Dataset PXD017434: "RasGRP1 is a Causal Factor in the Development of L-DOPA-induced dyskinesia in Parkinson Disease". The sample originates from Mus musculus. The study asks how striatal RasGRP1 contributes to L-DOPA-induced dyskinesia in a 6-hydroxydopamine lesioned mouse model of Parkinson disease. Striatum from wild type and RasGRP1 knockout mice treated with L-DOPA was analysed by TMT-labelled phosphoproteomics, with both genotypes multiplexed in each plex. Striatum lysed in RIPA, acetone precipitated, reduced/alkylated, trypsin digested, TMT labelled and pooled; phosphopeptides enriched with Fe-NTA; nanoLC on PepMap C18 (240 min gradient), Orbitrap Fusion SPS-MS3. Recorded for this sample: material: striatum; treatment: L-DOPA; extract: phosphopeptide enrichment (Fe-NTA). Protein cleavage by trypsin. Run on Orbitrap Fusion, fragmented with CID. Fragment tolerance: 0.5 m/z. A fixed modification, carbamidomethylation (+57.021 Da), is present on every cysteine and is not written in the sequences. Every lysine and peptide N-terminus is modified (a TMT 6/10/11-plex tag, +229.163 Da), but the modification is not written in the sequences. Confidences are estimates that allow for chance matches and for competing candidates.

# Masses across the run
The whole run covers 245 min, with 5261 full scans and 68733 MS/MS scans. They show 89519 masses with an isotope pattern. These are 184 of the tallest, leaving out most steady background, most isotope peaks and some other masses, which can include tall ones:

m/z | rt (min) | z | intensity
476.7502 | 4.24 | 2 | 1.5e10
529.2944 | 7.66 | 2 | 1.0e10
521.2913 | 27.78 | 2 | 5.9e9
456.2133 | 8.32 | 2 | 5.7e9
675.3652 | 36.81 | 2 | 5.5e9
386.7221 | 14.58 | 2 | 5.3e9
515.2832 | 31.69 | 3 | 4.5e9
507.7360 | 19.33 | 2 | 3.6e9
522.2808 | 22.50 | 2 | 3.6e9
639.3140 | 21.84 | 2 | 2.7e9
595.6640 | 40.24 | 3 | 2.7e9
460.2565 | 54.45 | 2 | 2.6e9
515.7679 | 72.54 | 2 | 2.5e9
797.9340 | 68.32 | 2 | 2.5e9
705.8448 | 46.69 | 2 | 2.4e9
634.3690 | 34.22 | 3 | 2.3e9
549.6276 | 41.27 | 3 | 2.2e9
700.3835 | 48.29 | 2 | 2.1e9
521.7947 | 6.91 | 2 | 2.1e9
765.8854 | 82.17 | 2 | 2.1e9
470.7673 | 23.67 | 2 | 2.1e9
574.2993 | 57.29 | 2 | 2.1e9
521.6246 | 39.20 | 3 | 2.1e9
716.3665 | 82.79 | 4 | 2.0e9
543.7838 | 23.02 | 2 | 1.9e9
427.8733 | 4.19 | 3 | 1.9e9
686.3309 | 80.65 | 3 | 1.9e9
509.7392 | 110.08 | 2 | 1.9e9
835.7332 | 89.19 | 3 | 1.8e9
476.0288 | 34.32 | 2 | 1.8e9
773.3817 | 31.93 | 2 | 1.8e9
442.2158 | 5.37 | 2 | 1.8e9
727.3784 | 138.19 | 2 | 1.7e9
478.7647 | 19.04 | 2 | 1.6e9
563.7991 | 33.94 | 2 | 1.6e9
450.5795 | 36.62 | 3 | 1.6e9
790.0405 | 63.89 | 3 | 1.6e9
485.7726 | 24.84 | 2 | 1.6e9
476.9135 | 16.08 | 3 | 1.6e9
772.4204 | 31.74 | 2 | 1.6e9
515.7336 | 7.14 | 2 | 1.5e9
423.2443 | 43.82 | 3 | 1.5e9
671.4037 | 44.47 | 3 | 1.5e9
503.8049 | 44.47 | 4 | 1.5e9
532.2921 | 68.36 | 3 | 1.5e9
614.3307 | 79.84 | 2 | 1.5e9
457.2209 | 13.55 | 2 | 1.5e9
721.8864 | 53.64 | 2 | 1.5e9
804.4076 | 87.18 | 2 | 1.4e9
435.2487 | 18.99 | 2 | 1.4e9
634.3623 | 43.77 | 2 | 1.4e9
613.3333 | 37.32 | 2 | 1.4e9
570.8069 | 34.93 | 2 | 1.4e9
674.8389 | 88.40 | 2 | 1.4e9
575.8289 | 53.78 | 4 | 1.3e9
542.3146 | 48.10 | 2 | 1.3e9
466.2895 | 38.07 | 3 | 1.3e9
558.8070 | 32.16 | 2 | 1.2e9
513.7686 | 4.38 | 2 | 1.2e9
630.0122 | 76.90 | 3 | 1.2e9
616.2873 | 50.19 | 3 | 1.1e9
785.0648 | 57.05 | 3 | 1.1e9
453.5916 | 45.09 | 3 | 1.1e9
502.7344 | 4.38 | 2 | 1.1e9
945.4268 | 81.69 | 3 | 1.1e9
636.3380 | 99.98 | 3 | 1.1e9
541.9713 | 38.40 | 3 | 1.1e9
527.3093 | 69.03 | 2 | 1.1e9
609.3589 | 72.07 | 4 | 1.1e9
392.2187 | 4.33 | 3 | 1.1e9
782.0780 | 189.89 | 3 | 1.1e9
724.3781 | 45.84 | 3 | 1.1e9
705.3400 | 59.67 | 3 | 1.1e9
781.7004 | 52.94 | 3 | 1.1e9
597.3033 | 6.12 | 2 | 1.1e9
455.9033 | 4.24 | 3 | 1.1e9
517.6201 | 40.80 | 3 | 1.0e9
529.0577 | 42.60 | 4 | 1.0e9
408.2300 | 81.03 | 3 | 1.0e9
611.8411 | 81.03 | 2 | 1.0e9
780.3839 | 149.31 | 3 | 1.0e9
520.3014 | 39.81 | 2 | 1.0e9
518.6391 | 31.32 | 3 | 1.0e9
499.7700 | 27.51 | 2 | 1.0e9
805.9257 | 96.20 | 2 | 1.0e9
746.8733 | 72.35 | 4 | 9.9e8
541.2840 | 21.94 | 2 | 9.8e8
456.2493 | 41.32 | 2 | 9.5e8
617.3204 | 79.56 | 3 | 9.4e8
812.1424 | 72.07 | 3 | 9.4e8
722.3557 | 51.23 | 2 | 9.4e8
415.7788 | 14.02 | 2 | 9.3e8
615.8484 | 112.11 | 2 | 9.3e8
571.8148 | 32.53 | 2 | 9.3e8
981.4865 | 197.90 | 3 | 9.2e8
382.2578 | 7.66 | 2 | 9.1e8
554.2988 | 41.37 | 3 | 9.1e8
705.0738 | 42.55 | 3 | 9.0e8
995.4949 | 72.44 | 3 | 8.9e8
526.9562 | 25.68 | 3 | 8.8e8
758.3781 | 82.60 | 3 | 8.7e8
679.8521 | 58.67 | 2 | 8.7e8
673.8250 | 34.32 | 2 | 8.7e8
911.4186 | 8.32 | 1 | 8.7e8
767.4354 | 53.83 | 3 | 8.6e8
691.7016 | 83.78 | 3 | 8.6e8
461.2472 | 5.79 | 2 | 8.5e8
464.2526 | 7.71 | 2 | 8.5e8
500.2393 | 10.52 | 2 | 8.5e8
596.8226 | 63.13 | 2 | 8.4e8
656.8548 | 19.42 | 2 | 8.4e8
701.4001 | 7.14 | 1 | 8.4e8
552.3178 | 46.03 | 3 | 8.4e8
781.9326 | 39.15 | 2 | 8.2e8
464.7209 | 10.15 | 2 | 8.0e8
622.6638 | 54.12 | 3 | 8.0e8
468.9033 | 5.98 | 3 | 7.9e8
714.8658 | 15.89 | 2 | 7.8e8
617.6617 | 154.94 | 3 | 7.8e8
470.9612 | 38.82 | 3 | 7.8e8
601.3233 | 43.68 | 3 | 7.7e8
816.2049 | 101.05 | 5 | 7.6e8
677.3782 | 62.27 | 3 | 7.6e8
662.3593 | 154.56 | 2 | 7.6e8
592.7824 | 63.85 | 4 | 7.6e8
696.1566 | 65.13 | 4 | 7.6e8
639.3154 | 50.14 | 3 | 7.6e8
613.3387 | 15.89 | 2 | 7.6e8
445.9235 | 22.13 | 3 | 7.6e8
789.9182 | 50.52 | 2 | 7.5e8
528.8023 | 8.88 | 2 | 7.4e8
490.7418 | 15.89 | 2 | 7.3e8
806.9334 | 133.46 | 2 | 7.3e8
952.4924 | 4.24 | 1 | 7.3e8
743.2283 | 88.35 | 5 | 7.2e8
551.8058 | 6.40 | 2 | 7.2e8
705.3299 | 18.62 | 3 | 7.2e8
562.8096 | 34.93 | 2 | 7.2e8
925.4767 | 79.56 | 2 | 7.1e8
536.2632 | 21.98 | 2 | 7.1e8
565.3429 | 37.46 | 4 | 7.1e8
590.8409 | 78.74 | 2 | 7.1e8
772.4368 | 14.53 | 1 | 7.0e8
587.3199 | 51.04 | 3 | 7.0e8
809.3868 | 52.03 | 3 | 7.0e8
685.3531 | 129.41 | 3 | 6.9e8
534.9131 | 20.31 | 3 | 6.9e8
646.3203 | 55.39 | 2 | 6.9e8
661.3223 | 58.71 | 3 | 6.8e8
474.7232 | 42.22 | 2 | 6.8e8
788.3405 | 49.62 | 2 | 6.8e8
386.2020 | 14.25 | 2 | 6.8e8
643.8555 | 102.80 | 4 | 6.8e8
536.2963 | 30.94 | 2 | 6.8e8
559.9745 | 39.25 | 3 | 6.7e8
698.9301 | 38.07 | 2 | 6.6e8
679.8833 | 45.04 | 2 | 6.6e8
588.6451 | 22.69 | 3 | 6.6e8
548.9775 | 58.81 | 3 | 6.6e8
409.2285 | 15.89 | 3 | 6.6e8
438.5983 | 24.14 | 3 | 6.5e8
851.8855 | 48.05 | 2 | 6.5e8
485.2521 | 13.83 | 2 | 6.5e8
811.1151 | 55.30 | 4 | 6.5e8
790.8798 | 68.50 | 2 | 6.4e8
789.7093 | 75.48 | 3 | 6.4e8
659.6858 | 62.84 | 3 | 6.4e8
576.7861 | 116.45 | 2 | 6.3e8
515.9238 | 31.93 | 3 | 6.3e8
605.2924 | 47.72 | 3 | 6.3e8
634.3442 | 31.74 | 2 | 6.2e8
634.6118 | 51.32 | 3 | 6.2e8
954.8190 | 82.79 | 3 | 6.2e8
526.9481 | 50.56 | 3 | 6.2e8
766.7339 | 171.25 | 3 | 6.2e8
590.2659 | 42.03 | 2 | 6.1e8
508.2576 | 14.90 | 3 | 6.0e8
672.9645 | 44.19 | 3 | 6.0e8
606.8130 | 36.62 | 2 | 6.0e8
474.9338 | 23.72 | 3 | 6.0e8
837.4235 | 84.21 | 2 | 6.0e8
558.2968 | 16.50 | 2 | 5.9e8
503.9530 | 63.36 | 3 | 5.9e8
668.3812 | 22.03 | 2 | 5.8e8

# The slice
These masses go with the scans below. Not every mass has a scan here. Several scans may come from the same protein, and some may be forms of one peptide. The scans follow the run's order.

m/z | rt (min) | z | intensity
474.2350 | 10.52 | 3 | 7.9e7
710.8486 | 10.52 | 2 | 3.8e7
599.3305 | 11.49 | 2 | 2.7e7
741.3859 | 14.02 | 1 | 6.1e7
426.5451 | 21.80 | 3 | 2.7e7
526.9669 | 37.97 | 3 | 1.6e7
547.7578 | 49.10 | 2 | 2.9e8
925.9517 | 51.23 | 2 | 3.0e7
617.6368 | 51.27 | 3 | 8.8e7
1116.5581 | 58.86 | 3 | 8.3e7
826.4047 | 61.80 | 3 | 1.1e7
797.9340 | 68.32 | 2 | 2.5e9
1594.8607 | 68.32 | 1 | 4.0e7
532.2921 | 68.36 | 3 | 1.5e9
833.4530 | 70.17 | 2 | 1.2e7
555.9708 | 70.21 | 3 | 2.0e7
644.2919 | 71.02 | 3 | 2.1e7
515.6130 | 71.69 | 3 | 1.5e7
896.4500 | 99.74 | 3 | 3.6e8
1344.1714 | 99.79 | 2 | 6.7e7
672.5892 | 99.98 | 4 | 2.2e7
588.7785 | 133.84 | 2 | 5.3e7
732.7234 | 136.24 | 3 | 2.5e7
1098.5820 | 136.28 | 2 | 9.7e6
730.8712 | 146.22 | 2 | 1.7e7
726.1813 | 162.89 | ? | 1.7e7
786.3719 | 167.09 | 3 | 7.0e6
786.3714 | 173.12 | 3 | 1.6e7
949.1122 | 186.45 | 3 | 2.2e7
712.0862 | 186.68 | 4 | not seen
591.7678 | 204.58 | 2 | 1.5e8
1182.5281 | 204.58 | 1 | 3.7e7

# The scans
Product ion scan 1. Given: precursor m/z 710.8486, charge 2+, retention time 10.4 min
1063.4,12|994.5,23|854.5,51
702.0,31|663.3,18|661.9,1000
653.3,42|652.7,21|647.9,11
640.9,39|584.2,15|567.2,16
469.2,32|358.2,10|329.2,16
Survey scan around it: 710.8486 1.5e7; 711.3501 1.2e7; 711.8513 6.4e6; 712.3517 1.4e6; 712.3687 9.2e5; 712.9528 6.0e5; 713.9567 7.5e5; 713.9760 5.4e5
Interpretation: QPQRDAS[Phospho]PGR (confidence 0.90)
Fragment assignments: {"y3": 329.2, "y5": 567.2, "y9": 1063.4, "b1": 358.2, "b5": 854.5, "y5-H3PO4": 469.2, "b7-H3PO4": 994.5, "prec-H3PO4^2+": 661.9, "prec-H2O^2+": 702.0}

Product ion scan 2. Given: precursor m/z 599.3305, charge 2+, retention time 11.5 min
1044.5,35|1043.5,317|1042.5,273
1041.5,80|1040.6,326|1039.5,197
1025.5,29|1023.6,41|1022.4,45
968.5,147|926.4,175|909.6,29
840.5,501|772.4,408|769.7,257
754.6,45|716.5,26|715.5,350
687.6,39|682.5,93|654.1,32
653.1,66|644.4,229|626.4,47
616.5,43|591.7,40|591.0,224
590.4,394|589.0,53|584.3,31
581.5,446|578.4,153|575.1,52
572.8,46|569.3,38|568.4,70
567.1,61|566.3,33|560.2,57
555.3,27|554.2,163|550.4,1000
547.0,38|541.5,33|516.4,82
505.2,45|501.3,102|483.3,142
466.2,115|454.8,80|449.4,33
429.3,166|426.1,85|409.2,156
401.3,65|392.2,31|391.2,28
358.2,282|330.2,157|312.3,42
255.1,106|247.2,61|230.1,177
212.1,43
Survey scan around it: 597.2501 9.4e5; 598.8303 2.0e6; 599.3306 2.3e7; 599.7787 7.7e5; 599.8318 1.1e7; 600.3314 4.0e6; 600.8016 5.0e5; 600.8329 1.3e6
Interpretation: QASQAGPGPR (confidence 0.99)
Fragment assignments: {"y4": 426.1, "y5": 483.3, "y7": 682.5, "y9": 840.5, "b1": 358.2, "b2": 429.3, "b3": 516.4, "b4": 644.4, "b5": 715.5, "b6": 772.4, "b8": 926.4, "b9": 1023.6, "y2-NH3": 255.1, "y4-NH3": 409.2, "y5-NH3": 466.2, "b4-H2O": 626.4, "b6-H2O": 754.6, "b8-NH3": 909.6, "a1": 330.2, "a2": 401.3, "a4": 616.5, "prec-H2O^2+": 590.4, "b5 isotope": 716.5}

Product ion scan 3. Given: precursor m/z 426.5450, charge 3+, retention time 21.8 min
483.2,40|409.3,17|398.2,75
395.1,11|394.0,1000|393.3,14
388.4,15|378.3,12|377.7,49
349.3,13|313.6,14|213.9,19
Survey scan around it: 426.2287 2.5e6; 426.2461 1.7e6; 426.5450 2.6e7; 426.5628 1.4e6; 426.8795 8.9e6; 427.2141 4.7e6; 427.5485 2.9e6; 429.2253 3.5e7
Interpretation: QAS[Phospho]QAGPGPR (confidence 0.60)
Fragment assignments: {"y5": 483.2, "b5^2+": 398.2, "b6-H3PO4^2+": 377.7, "prec-H3PO4^3+": 394.0}

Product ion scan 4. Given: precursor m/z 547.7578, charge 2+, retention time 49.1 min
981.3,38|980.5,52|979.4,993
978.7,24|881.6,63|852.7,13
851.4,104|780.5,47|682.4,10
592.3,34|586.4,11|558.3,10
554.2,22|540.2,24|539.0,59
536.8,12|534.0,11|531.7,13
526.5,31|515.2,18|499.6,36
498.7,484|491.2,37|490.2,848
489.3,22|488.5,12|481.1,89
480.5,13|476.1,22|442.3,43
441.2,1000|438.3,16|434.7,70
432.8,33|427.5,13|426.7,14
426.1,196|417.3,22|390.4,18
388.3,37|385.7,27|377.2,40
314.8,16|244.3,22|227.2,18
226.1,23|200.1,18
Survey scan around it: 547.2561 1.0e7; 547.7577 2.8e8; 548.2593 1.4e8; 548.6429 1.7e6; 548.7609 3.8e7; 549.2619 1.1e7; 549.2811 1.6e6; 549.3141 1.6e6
Interpretation: ASPS[Phospho]QAQP (confidence 0.75); else AS[Phospho]PSQAQP (confidence 0.20)
Fragment assignments (best match): {"y2": 244.3, "b2": 388.3, "b5": 780.5, "b6": 851.4, "b7": 979.4, "y2-H2O": 226.1, "y4-NH3": 426.1, "y5-H2O": 592.3, "b4-H3PO4": 554.2, "b5-H3PO4": 682.4, "b7-H3PO4": 881.6, "prec-H3PO4^2+": 498.7, "prec-H2O^2+": 539.0, "b7 isotope": 980.5}

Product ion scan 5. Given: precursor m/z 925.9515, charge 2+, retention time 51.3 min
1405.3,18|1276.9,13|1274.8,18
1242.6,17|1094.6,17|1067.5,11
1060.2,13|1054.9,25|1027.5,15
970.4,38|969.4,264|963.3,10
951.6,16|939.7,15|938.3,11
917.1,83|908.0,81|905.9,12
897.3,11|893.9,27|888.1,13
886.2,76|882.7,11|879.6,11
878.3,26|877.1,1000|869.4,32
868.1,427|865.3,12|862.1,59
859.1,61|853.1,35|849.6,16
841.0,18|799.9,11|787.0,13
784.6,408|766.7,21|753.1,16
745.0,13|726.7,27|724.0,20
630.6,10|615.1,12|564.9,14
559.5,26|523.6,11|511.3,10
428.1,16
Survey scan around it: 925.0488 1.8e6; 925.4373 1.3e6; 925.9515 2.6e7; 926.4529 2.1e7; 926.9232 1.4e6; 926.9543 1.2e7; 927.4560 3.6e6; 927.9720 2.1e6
Interpretation: GSHSQSSS[Phospho]PGALTLGR (confidence 0.85)
Fragment assignments: {"y5": 559.5, "y8": 784.6, "b5": 726.7, "y8-H2O": 766.7, "b8-H3PO4": 969.4, "prec-H3PO4^2+": 877.1, "prec-H2O^2+": 917.1, "b8-H3PO4 isotope": 970.4}

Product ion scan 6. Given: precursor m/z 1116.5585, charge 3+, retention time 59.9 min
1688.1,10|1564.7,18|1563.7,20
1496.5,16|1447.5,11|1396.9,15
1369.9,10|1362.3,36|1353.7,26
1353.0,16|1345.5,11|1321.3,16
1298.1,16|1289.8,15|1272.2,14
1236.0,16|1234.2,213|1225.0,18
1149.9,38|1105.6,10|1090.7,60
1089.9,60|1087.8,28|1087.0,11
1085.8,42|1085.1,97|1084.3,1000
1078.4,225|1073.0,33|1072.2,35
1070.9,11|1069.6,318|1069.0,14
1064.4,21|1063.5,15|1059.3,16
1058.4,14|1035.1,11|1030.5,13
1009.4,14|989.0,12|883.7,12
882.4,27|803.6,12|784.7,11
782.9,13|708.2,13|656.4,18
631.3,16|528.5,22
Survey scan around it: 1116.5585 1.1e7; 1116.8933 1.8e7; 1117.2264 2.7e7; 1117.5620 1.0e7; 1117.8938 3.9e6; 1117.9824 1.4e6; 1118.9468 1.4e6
Interpretation: QTS[Phospho]QQPAGPPAQQRPPPQGGPPQPGPGPQR (confidence 0.60); else QT[Phospho]SQQPAGPPAQQRPPPQGGPPQPGPGPQR (confidence 0.30)
Fragment assignments (best match): {"y11": 1087.8, "y23^2+": 1149.9, "b5": 882.4, "y11-H2O": 1069.6, "b3-H3PO4": 528.5, "prec-H3PO4^3+": 1084.3}

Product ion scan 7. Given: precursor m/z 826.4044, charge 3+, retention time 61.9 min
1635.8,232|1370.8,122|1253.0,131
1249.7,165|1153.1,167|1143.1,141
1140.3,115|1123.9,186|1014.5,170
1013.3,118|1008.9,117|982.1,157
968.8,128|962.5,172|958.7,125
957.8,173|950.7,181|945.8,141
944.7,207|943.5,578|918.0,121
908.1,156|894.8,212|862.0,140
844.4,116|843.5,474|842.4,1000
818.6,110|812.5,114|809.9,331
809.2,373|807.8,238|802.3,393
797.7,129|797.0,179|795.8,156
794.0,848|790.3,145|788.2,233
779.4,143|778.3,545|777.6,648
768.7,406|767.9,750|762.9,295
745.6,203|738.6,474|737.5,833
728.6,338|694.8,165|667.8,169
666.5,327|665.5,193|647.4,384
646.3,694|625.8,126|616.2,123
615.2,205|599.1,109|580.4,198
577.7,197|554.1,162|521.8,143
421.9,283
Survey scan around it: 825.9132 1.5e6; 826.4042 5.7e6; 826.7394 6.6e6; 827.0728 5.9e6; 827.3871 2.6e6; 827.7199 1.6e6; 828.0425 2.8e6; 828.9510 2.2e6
Interpretation: S[Phospho]PTAAPQQSASQATPVTQGQGR (confidence 0.65); else SPT[Phospho]AAPQQSASQATPVTQGQGR (confidence 0.25)
Fragment assignments (best match): {"y6": 646.3, "y7": 745.6, "y8": 842.4, "y8^2+": 421.9, "y9": 943.5, "y10": 1014.5, "y12^2+": 615.2, "y14^2+": 694.8, "b4": 666.5, "b5": 737.5, "b7": 962.5, "b13^2+": 767.9, "b14": 1635.8, "b14^2+": 818.6, "b20^2+": 1123.9, "y17-H2O^2+": 862.0, "b14-H2O^2+": 809.2, "b17-H3PO4^2+": 918.0, "b18-H3PO4^2+": 982.1, "b21-H2O^2+": 1143.1, "prec-H3PO4^3+": 794.0, "y6 isotope": 647.4, "b5 isotope": 738.6, "y8 isotope": 843.5}

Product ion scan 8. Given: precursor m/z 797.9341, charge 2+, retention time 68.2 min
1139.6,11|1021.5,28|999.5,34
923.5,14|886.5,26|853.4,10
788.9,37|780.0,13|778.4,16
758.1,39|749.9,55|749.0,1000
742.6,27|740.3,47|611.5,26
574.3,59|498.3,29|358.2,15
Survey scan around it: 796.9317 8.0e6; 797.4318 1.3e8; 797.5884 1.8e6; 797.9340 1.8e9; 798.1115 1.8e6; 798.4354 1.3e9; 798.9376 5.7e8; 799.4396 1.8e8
Interpretation: QAS[Phospho]ISGPAPTK (confidence 0.99)
Fragment assignments: {"y3": 574.3, "y5": 742.6, "y7": 886.5, "y8": 999.5, "b6": 853.4, "b8": 1021.5, "y10-H3PO4": 1139.6, "b3-H3PO4": 498.3, "b4-H3PO4": 611.5, "b5-H2O": 778.4, "b8-H3PO4": 923.5, "prec-H3PO4^2+": 749.0, "prec-H2O^2+": 788.9}

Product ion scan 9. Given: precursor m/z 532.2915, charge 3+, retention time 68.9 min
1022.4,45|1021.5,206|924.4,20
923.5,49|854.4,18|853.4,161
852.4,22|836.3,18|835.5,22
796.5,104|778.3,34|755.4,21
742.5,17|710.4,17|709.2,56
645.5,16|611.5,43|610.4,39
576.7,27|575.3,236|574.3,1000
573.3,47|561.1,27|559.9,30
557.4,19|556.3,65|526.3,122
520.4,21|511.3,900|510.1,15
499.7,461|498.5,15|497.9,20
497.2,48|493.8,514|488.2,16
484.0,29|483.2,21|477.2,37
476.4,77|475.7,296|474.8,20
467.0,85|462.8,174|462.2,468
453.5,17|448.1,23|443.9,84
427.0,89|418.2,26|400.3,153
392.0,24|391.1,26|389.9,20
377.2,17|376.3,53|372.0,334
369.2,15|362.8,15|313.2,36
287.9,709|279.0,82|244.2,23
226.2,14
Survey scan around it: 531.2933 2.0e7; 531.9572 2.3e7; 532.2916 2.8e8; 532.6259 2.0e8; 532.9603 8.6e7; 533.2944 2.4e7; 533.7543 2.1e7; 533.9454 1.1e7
Same neutral mass as scan 8, at another charge. Shared peaks include scan 8's b6, b8, y3 and y5.
Interpretation: QAS[Phospho]ISGPAPTK (confidence 0.98)
Fragment assignments: {"y1": 376.3, "y3": 574.3, "y3^2+": 287.9, "y5": 742.5, "y5^2+": 372.0, "y6^2+": 400.3, "y7^2+": 443.9, "b4": 709.2, "b5": 796.5, "b6": 853.4, "b7^2+": 475.7, "b8": 1021.5, "b8^2+": 511.3, "b9^2+": 559.9, "y3-H2O": 556.3, "b4-H3PO4": 611.5, "b5-H2O": 778.3, "b6-H3PO4": 755.4, "b6-H2O": 835.5, "b6-H2O^2+": 418.2, "b7-H3PO4": 852.4, "b7-H2O^2+": 467.0, "b8-H3PO4": 923.5, "b8-H3PO4^2+": 462.2, "b7-H3PO4^2+ or b6^2+": 427.0, "prec-H3PO4^3+": 499.7, "prec-H2O^3+": 526.3, "y1 isotope": 377.2, "y3-H2O isotope": 557.4, "y3 isotope": 575.3, "b6 isotope": 854.4, "b8-H3PO4 isotope": 924.4, "b8 isotope": 1022.4}

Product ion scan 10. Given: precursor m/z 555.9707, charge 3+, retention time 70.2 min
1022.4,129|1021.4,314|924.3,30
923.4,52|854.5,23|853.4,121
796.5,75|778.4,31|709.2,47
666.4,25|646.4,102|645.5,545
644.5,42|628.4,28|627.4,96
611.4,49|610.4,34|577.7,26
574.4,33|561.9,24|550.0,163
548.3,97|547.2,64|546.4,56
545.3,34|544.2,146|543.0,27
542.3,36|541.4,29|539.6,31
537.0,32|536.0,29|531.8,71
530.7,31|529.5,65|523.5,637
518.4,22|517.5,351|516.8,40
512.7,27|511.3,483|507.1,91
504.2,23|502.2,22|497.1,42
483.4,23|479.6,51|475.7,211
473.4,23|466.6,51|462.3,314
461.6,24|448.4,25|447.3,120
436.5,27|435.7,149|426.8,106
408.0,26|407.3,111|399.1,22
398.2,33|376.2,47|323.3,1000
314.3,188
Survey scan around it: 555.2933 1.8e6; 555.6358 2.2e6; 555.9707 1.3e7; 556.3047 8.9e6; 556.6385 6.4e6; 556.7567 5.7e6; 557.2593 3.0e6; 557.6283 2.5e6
Compared with scan 8, this peptide measures about 71.04 Da heavier. The peaks in common include scan 8's b6 and b8. Moved by the same mass: scan 8's y3 to 645.5 (y4 here).
Interpretation: QAS[Phospho]ISGPAPTKA (confidence 0.95)
Fragment assignments: {"y2": 447.3, "y3": 548.3, "y4": 645.5, "y4^2+": 323.3, "y6^2+": 407.3, "y7^2+": 435.7, "b6": 853.4, "b7^2+": 475.7, "b8": 1021.4, "b8^2+": 511.3, "y4-H2O": 627.4, "b4-H3PO4": 611.4, "b5-H2O": 778.4, "b8-H3PO4": 923.4, "b8-H3PO4^2+": 462.3, "b7-H3PO4^2+ or y7-H2O^2+": 426.8, "prec-H3PO4^3+": 523.5, "prec-H2O^3+": 550.0, "y2 isotope": 448.4, "y4 isotope": 646.4, "b6 isotope": 854.5, "b8-H3PO4 isotope": 924.3, "b8 isotope": 1022.4}

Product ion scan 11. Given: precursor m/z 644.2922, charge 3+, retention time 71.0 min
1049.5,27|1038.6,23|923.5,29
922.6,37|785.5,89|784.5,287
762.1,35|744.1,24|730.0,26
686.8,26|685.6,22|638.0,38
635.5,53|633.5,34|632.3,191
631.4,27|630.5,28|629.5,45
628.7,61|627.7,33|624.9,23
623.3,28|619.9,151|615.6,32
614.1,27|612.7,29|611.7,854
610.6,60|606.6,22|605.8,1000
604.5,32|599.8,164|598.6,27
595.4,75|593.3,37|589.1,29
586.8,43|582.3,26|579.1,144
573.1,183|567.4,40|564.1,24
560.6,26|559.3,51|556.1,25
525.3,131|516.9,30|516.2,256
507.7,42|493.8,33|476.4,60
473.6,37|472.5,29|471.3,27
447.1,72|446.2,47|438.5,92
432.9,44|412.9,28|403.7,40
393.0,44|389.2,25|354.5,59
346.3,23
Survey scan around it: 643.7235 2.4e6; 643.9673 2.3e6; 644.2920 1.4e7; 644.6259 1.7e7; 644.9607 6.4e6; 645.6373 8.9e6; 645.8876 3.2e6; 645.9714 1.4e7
Interpretation: GSHS[Phospho]QSSS[Phospho]PGALTLGR (confidence 0.50); else GS[Phospho]HSQSSS[Phospho]PGALTLGR (confidence 0.25); else GSHSQS[Phospho]SS[Phospho]PGALTLGR (confidence 0.10); else GSHS[Phospho]QSS[Phospho]SPGALTLGR (confidence 0.05)
Fragment assignments (best match): {"y4": 446.2, "y5": 559.3, "y8": 784.5, "b8-H3PO4^2+": 525.3, "prec-H3PO4^3+": 611.7, "y8 isotope": 785.5}

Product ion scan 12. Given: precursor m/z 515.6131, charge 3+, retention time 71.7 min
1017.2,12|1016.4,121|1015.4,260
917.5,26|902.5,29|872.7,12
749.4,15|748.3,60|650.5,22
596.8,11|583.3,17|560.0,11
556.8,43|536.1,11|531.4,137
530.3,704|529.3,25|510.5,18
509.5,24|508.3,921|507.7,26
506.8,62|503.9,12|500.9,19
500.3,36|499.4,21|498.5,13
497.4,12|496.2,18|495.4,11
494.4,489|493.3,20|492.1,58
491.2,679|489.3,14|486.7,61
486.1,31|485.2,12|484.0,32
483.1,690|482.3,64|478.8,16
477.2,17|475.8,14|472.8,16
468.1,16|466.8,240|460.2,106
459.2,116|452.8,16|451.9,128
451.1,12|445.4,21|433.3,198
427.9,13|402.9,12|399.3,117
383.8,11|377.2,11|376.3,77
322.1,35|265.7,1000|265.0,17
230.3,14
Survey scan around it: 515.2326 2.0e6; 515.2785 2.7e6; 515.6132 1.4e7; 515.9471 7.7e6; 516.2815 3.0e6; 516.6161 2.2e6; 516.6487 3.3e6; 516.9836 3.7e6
Interpretation: HVS[Phospho]DPGLPGK (confidence 0.99)
Fragment assignments: {"y1": 376.3, "y2": 433.3, "y3": 530.3, "y3^2+": 265.7, "y4^2+": 322.1, "y6^2+": 399.3, "b4": 748.3, "b6": 902.5, "b6^2+": 451.9, "b7": 1015.4, "b7^2+": 508.3, "b8^2+": 556.8, "y8-H3PO4^2+": 491.2, "b4-H3PO4": 650.5, "b7-H3PO4": 917.5, "b7-H3PO4^2+": 459.2, "b7-H2O^2+": 499.4, "prec-H3PO4^3+": 483.1, "y1 isotope": 377.2, "y3 isotope": 531.4, "b4 isotope": 749.4, "b7 isotope": 1016.4}

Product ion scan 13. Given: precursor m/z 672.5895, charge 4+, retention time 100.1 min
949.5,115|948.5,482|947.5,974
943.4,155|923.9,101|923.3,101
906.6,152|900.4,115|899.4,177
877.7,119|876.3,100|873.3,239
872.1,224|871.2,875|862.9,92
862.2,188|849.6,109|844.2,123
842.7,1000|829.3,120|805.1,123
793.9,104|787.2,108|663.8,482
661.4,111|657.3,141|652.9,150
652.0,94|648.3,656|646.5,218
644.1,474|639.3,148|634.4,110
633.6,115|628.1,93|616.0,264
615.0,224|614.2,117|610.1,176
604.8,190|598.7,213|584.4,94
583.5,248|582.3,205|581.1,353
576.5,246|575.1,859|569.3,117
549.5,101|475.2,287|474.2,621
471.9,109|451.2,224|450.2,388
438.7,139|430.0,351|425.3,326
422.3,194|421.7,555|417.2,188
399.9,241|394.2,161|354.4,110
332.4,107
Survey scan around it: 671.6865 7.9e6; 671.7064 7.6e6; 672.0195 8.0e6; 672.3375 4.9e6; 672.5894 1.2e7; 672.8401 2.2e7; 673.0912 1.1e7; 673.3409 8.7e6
Interpretation: LPS[Phospho]PTAAPQQSASQATPVTQGQGR (confidence 0.85)
Fragment assignments: {"y4": 417.2, "y6": 646.5, "y8": 842.7, "y17^2+": 871.2, "y18^2+": 906.6, "b7": 947.5, "b15^2+": 873.3, "b7-H3PO4": 849.6, "b17-H3PO4^2+": 923.3, "prec-H3PO4^4+": 648.3, "b7 isotope": 948.5}

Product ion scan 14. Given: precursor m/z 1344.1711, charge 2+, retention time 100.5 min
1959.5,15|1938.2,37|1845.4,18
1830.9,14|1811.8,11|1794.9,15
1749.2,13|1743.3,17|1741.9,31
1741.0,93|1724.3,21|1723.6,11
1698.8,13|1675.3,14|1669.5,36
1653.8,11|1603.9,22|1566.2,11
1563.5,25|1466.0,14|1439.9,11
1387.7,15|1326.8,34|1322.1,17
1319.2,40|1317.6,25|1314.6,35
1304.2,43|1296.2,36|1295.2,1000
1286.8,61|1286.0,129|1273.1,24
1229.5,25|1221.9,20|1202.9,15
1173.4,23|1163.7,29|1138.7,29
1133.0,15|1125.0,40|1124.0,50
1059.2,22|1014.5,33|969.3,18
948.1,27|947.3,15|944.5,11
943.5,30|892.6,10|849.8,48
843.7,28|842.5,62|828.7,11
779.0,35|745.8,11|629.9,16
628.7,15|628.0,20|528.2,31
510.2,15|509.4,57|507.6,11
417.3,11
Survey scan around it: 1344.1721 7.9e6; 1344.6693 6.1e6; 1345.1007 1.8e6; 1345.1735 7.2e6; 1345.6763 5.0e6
Interpretation: LPS[Phospho]PTAAPQQSASQATPVTQGQGR (confidence 0.95)
Fragment assignments: {"y4": 417.3, "y8": 842.5, "y9": 943.5, "y10": 1014.5, "y12": 1229.5, "y17": 1741.0, "y23^2+": 1173.4, "y5-NH3": 528.2, "y23-H3PO4^2+": 1124.0, "b3-H3PO4": 509.4, "b7-H3PO4": 849.8, "b10-H3PO4": 1202.9, "prec-H3PO4^2+": 1295.2, "y9 isotope": 944.5, "y17 isotope": 1741.9}

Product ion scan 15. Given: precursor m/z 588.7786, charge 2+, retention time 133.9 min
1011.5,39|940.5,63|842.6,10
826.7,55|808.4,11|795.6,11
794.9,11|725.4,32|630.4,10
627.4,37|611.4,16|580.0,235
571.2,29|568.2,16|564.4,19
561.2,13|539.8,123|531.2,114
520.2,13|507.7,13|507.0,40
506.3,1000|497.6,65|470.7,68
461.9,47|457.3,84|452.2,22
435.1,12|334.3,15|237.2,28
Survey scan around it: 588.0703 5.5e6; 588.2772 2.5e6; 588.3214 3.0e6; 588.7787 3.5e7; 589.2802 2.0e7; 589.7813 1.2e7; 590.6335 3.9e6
Interpretation: S[Phospho]QSLTNAF (confidence 0.55); else SQS[Phospho]LTNAF (confidence 0.40)
Fragment assignments (best match): {"y2": 237.2, "y4": 452.2, "b4": 725.4, "b6": 940.5, "b7": 1011.5, "b4-H3PO4": 627.4, "b6-H3PO4": 842.6, "prec-H3PO4^2+": 539.8, "prec-H2O^2+": 580.0}

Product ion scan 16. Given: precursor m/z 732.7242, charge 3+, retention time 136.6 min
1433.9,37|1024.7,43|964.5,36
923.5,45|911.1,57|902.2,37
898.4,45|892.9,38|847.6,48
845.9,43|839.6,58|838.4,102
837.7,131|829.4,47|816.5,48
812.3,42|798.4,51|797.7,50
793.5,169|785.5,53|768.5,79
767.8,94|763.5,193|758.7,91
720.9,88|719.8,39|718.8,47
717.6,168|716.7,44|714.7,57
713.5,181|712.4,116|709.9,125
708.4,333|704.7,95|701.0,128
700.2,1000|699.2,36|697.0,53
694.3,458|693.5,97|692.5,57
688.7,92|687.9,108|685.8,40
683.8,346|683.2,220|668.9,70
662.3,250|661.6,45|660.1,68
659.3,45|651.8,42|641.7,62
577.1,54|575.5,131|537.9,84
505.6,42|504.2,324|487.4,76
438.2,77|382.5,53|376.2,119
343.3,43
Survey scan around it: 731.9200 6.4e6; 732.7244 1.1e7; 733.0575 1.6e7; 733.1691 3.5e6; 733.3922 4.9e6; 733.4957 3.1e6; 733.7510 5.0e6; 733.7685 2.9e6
Interpretation: IPESELGS[Phospho]PTLTSAQK (confidence 0.98)
Fragment assignments: {"y1": 376.2, "y2": 504.2, "y3": 575.5, "y4": 662.3, "y5": 763.5, "y8^2+": 537.9, "b1": 343.3, "b5": 785.5, "b6": 898.4, "b11^2+": 717.6, "b12^2+": 767.8, "b15^2+": 911.1, "b10-H2O^2+": 651.8, "b11-H2O^2+": 708.4, "b12-H2O^2+": 758.7, "prec-H3PO4^3+": 700.2}

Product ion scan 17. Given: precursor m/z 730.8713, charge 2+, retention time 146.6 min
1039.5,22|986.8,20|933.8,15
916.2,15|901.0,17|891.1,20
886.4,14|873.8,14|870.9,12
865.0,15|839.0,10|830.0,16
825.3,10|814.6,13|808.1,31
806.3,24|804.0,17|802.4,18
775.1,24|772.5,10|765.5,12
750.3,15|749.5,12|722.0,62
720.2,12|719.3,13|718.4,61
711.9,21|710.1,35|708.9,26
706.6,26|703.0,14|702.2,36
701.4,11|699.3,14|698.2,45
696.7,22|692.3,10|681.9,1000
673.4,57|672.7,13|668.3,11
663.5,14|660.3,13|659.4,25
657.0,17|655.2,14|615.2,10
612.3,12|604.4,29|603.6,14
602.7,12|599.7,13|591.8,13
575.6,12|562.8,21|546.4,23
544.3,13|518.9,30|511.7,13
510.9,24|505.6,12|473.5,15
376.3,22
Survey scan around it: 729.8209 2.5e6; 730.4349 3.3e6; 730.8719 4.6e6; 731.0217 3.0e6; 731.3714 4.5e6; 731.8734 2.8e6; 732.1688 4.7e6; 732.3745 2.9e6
Interpretation: unassigned

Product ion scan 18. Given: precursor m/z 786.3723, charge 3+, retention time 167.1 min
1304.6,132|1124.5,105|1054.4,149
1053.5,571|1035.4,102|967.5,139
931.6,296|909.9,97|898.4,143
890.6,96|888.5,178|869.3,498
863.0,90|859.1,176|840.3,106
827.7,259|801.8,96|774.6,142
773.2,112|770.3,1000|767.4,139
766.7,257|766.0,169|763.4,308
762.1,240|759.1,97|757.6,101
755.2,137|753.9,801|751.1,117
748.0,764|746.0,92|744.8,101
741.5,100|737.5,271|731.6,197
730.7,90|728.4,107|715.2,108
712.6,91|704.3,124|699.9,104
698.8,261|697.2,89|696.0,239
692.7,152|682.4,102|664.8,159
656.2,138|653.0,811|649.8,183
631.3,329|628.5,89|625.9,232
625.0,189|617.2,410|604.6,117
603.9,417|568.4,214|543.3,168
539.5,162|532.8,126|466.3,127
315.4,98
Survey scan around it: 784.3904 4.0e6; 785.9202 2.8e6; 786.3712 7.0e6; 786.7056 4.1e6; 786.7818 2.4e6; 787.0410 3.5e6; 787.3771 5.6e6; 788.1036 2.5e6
Interpretation: ASTAAPVAS[Phospho]PAAPSPGSSGGGGFF (confidence 0.90)
Fragment assignments: {"y8": 715.2, "y10": 869.3, "y12": 1053.5, "y13": 1124.5, "b5": 631.3, "b6": 728.4, "b8": 898.4, "b12": 1304.6, "b12^2+": 653.0, "y5-H2O": 466.3, "b9-H3PO4": 967.5, "b12-H3PO4^2+": 603.9, "b14-H3PO4^2+": 696.0, "b16-H3PO4^2+": 773.2, "b19-H3PO4^2+": 888.5, "b14^2+ or b15-H3PO4^2+": 744.8, "prec-H3PO4^3+": 753.9, "y12 isotope": 1054.4}

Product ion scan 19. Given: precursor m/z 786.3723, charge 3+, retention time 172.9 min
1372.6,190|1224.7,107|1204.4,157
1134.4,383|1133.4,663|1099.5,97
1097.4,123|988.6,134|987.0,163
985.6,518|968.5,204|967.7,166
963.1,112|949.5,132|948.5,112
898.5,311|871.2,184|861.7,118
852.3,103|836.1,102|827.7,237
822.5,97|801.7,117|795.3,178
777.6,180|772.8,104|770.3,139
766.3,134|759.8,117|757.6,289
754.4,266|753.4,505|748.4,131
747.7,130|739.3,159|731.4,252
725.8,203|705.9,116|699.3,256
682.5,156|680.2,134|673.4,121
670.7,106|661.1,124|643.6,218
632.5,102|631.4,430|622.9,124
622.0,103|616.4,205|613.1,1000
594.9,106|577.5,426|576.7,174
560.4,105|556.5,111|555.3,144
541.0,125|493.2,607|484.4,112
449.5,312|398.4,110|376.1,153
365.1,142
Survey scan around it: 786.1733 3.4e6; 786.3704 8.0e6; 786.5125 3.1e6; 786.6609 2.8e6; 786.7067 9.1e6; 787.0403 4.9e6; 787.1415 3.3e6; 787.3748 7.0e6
Interpretation: ASTAAPVASPAAPSPGS[Phospho]SGGGGFF (confidence 0.45); else ASTAAPVASPAAPSPGSS[Phospho]GGGGFF (confidence 0.45)
Fragment assignments (best match): {"y5": 484.4, "y8": 795.3, "y9": 852.3, "y10": 949.5, "y12": 1133.4, "y13": 1204.4, "y15": 1372.6, "b4": 560.4, "b5": 631.4, "b8": 898.5, "b9": 985.6, "b11^2+": 577.5, "b12": 1224.7, "b12^2+": 613.1, "b5 isotope": 632.5, "y12 isotope": 1134.4}

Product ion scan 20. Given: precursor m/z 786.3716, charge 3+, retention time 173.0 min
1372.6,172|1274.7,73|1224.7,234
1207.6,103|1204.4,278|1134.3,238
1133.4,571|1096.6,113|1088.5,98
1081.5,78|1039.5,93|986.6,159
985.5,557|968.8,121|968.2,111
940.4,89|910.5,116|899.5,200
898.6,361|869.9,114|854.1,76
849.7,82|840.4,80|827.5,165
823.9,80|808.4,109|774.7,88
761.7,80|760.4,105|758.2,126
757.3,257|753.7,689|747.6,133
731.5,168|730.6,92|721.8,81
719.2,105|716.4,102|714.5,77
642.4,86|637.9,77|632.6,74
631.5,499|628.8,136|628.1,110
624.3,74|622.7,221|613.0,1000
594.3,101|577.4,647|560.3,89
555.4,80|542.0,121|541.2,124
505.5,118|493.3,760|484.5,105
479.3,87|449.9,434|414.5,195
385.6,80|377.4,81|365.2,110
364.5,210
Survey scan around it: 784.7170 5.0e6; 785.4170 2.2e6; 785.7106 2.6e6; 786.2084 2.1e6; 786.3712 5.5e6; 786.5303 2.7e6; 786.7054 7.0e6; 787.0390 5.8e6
Interpretation: ASTAAPVASPAAPS[Phospho]PGSSGGGGFF (confidence 0.65); else ASTAAPVASPAAPSPGS[Phospho]SGGGGFF (confidence 0.15); else ASTAAPVASPAAPSPGSS[Phospho]GGGGFF (confidence 0.10)
Fragment assignments (best match): {"y6": 541.2, "y12": 1133.4, "y13": 1204.4, "y15": 1372.6, "b4": 560.3, "b5": 631.5, "b7": 827.5, "b8": 898.6, "b8^2+": 449.9, "b9": 985.5, "b9^2+": 493.3, "b11^2+": 577.4, "b12": 1224.7, "b12^2+": 613.0, "b23^2+": 1096.6, "y15-H3PO4": 1274.7, "prec-H3PO4^3+": 753.7, "b5 isotope": 632.6, "b8 isotope": 899.5, "b9 isotope": 986.6, "y12 isotope": 1134.3}

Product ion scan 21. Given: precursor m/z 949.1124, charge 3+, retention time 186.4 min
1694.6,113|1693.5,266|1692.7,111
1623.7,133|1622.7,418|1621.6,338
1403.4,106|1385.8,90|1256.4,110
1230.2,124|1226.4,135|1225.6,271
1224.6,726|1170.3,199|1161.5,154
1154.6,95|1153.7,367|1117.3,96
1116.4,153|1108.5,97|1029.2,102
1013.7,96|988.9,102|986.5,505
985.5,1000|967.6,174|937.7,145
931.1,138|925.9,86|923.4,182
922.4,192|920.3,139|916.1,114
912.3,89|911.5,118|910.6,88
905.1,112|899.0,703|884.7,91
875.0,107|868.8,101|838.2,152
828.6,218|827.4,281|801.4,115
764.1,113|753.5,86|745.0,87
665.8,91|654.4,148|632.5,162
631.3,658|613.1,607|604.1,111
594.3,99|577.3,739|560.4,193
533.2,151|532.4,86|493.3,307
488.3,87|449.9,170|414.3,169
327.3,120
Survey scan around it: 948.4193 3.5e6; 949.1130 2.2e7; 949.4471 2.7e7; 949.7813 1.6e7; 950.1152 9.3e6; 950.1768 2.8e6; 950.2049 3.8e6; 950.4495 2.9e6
Interpretation: ASTAAPVASPAAPS[Phospho]PGSSGGGGFFSSLSN (confidence 0.50); else ASTAAPVASPAAPSPGS[Phospho]SGGGGFFSSLSN (confidence 0.20); else ASTAAPVASPAAPSPGSS[Phospho]GGGGFFSSLSN (confidence 0.10)
Fragment assignments (best match): {"y6": 654.4, "y7": 801.4, "y11": 1029.2, "y12": 1116.4, "y17": 1621.6, "y18": 1692.7, "b4": 560.4, "b5": 631.3, "b7": 827.4, "b9": 985.5, "b9^2+": 493.3, "b11": 1153.7, "b11^2+": 577.3, "b12": 1224.6, "b14^2+": 745.0, "b19^2+": 937.7, "b24^2+": 1170.3, "b9-H2O": 967.6, "b9 isotope": 986.5, "y12 isotope": 1117.3, "b11 isotope": 1154.6, "b12 isotope": 1225.6, "y17 isotope": 1622.7}

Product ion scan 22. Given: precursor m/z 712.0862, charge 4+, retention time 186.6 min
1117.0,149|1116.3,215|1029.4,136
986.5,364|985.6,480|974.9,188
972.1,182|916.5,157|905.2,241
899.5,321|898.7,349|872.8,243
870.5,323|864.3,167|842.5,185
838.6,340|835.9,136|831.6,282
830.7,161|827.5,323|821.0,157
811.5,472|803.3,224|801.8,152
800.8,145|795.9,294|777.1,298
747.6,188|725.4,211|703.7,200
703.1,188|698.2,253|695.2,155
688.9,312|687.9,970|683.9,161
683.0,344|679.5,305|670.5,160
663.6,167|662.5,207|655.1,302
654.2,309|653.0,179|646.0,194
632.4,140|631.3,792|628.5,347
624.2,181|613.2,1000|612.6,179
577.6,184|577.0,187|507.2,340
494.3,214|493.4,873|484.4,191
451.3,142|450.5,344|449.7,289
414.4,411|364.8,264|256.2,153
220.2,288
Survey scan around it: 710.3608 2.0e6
Interpretation: ASTAAPVASPAAPS[Phospho]PGSSGGGGFFSSLSN (confidence 0.55); else ASTAAPVASPAAPSPGS[Phospho]SGGGGFFSSLSN (confidence 0.15); else ASTAAPVASPAAPSPGSS[Phospho]GGGGFFSSLSN (confidence 0.15)
Fragment assignments (best match): {"y2": 220.2, "y5": 507.2, "y6": 654.2, "y11": 1029.4, "b5": 631.3, "b7": 827.5, "b8": 898.7, "b9": 985.6, "prec-H3PO4^4+": 687.9, "b5 isotope": 632.4, "b9 isotope": 986.5}

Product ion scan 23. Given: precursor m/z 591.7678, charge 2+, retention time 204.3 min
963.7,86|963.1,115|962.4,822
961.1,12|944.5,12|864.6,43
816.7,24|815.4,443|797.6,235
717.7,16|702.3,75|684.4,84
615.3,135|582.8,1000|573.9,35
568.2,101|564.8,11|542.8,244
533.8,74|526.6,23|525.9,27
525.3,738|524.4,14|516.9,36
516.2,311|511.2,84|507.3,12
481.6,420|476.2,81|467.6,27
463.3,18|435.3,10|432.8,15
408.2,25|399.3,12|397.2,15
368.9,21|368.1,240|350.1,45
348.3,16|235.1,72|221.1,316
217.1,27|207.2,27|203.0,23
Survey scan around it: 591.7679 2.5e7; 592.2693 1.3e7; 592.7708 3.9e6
Interpretation: S[Phospho]FASLFSD (confidence 0.99)
Fragment assignments: {"y2": 221.1, "y3": 368.1, "y5": 568.2, "b1": 397.2, "b3": 615.3, "b4": 702.3, "b5": 815.4, "b6": 962.4, "y2-H2O": 203.0, "y3-H2O": 350.1, "b4-H2O": 684.4, "b6-H3PO4": 864.6, "b6-H2O": 944.5, "a2": 516.2, "prec-H3PO4^2+": 542.8, "prec-H2O^2+": 582.8, "y3 isotope": 368.9}

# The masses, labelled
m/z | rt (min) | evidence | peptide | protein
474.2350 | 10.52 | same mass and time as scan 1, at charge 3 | QPQRDAS[Phospho]PGR | Syn1
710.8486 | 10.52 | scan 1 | QPQRDAS[Phospho]PGR | Syn1
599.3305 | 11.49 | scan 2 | QASQAGPGPR | Syn1
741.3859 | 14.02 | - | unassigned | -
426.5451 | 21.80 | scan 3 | QAS[Phospho]QAGPGPR (uncertain) | Syn1, if the peptide is right
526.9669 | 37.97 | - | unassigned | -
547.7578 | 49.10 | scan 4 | ASPS[Phospho]QAQP (site uncertain) | a variant or close relative of Syn1
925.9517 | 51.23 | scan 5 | GSHSQSSS[Phospho]PGALTLGR | Syn1
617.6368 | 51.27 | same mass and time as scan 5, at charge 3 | GSHSQSSS[Phospho]PGALTLGR | Syn1
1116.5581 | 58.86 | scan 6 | QTS[Phospho]QQPAGPPAQQRPPPQGGPPQPGPGPQR (site uncertain) | Syn1
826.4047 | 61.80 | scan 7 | S[Phospho]PTAAPQQSASQATPVTQGQGR (site uncertain) | Syn1
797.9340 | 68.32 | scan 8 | QAS[Phospho]ISGPAPTK | Syn1
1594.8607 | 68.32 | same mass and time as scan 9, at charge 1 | QAS[Phospho]ISGPAPTK | Syn1
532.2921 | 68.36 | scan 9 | QAS[Phospho]ISGPAPTK | Syn1
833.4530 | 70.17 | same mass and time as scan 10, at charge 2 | QAS[Phospho]ISGPAPTKA | Syn1
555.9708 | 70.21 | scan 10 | QAS[Phospho]ISGPAPTKA | Syn1
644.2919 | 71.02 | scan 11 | GSHS[Phospho]QSSS[Phospho]PGALTLGR (site uncertain) | Syn1
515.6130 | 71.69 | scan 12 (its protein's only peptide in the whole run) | HVS[Phospho]DPGLPGK | Kcnh7 (rests on one peptide)
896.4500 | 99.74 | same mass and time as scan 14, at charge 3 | LPS[Phospho]PTAAPQQSASQATPVTQGQGR | Syn1
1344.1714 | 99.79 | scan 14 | LPS[Phospho]PTAAPQQSASQATPVTQGQGR | Syn1
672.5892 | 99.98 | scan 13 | LPS[Phospho]PTAAPQQSASQATPVTQGQGR | Syn1
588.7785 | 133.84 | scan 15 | S[Phospho]QSLTNAF (site uncertain) | Syn1 (or a close relative)
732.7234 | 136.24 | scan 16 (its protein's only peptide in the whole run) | IPESELGS[Phospho]PTLTSAQK | Tanc2 (rests on one peptide)
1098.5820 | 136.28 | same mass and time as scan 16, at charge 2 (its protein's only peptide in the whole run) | IPESELGS[Phospho]PTLTSAQK | Tanc2 (rests on one peptide)
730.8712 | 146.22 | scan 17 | unassigned | -
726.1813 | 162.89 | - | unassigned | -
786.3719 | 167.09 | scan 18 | ASTAAPVAS[Phospho]PAAPSPGSSGGGGFF | Syn1
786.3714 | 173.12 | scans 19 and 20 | ASTAAPVASPAAPS[Phospho]PGSSGGGGFF (site uncertain) | Syn1
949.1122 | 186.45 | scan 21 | ASTAAPVASPAAPS[Phospho]PGSSGGGGFFSSLSN (uncertain) | Syn1, if the peptide is right
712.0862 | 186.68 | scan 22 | ASTAAPVASPAAPS[Phospho]PGSSGGGGFFSSLSN (site uncertain) | Syn1
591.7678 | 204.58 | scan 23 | S[Phospho]FASLFSD | Syn1 (or a close relative)
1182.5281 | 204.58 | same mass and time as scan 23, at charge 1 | S[Phospho]FASLFSD | Syn1 (or a close relative)

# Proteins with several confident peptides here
- Scans 1, 2, 4, 5, 6, 7, 8, 9, 10, 11, 13, 14, 15, 18, 19, 20, 22 and 23: 13 peptides of Synapsin-1 (Syn1, O88935) or of its close relatives. Scans 3 and 21 may belong here too.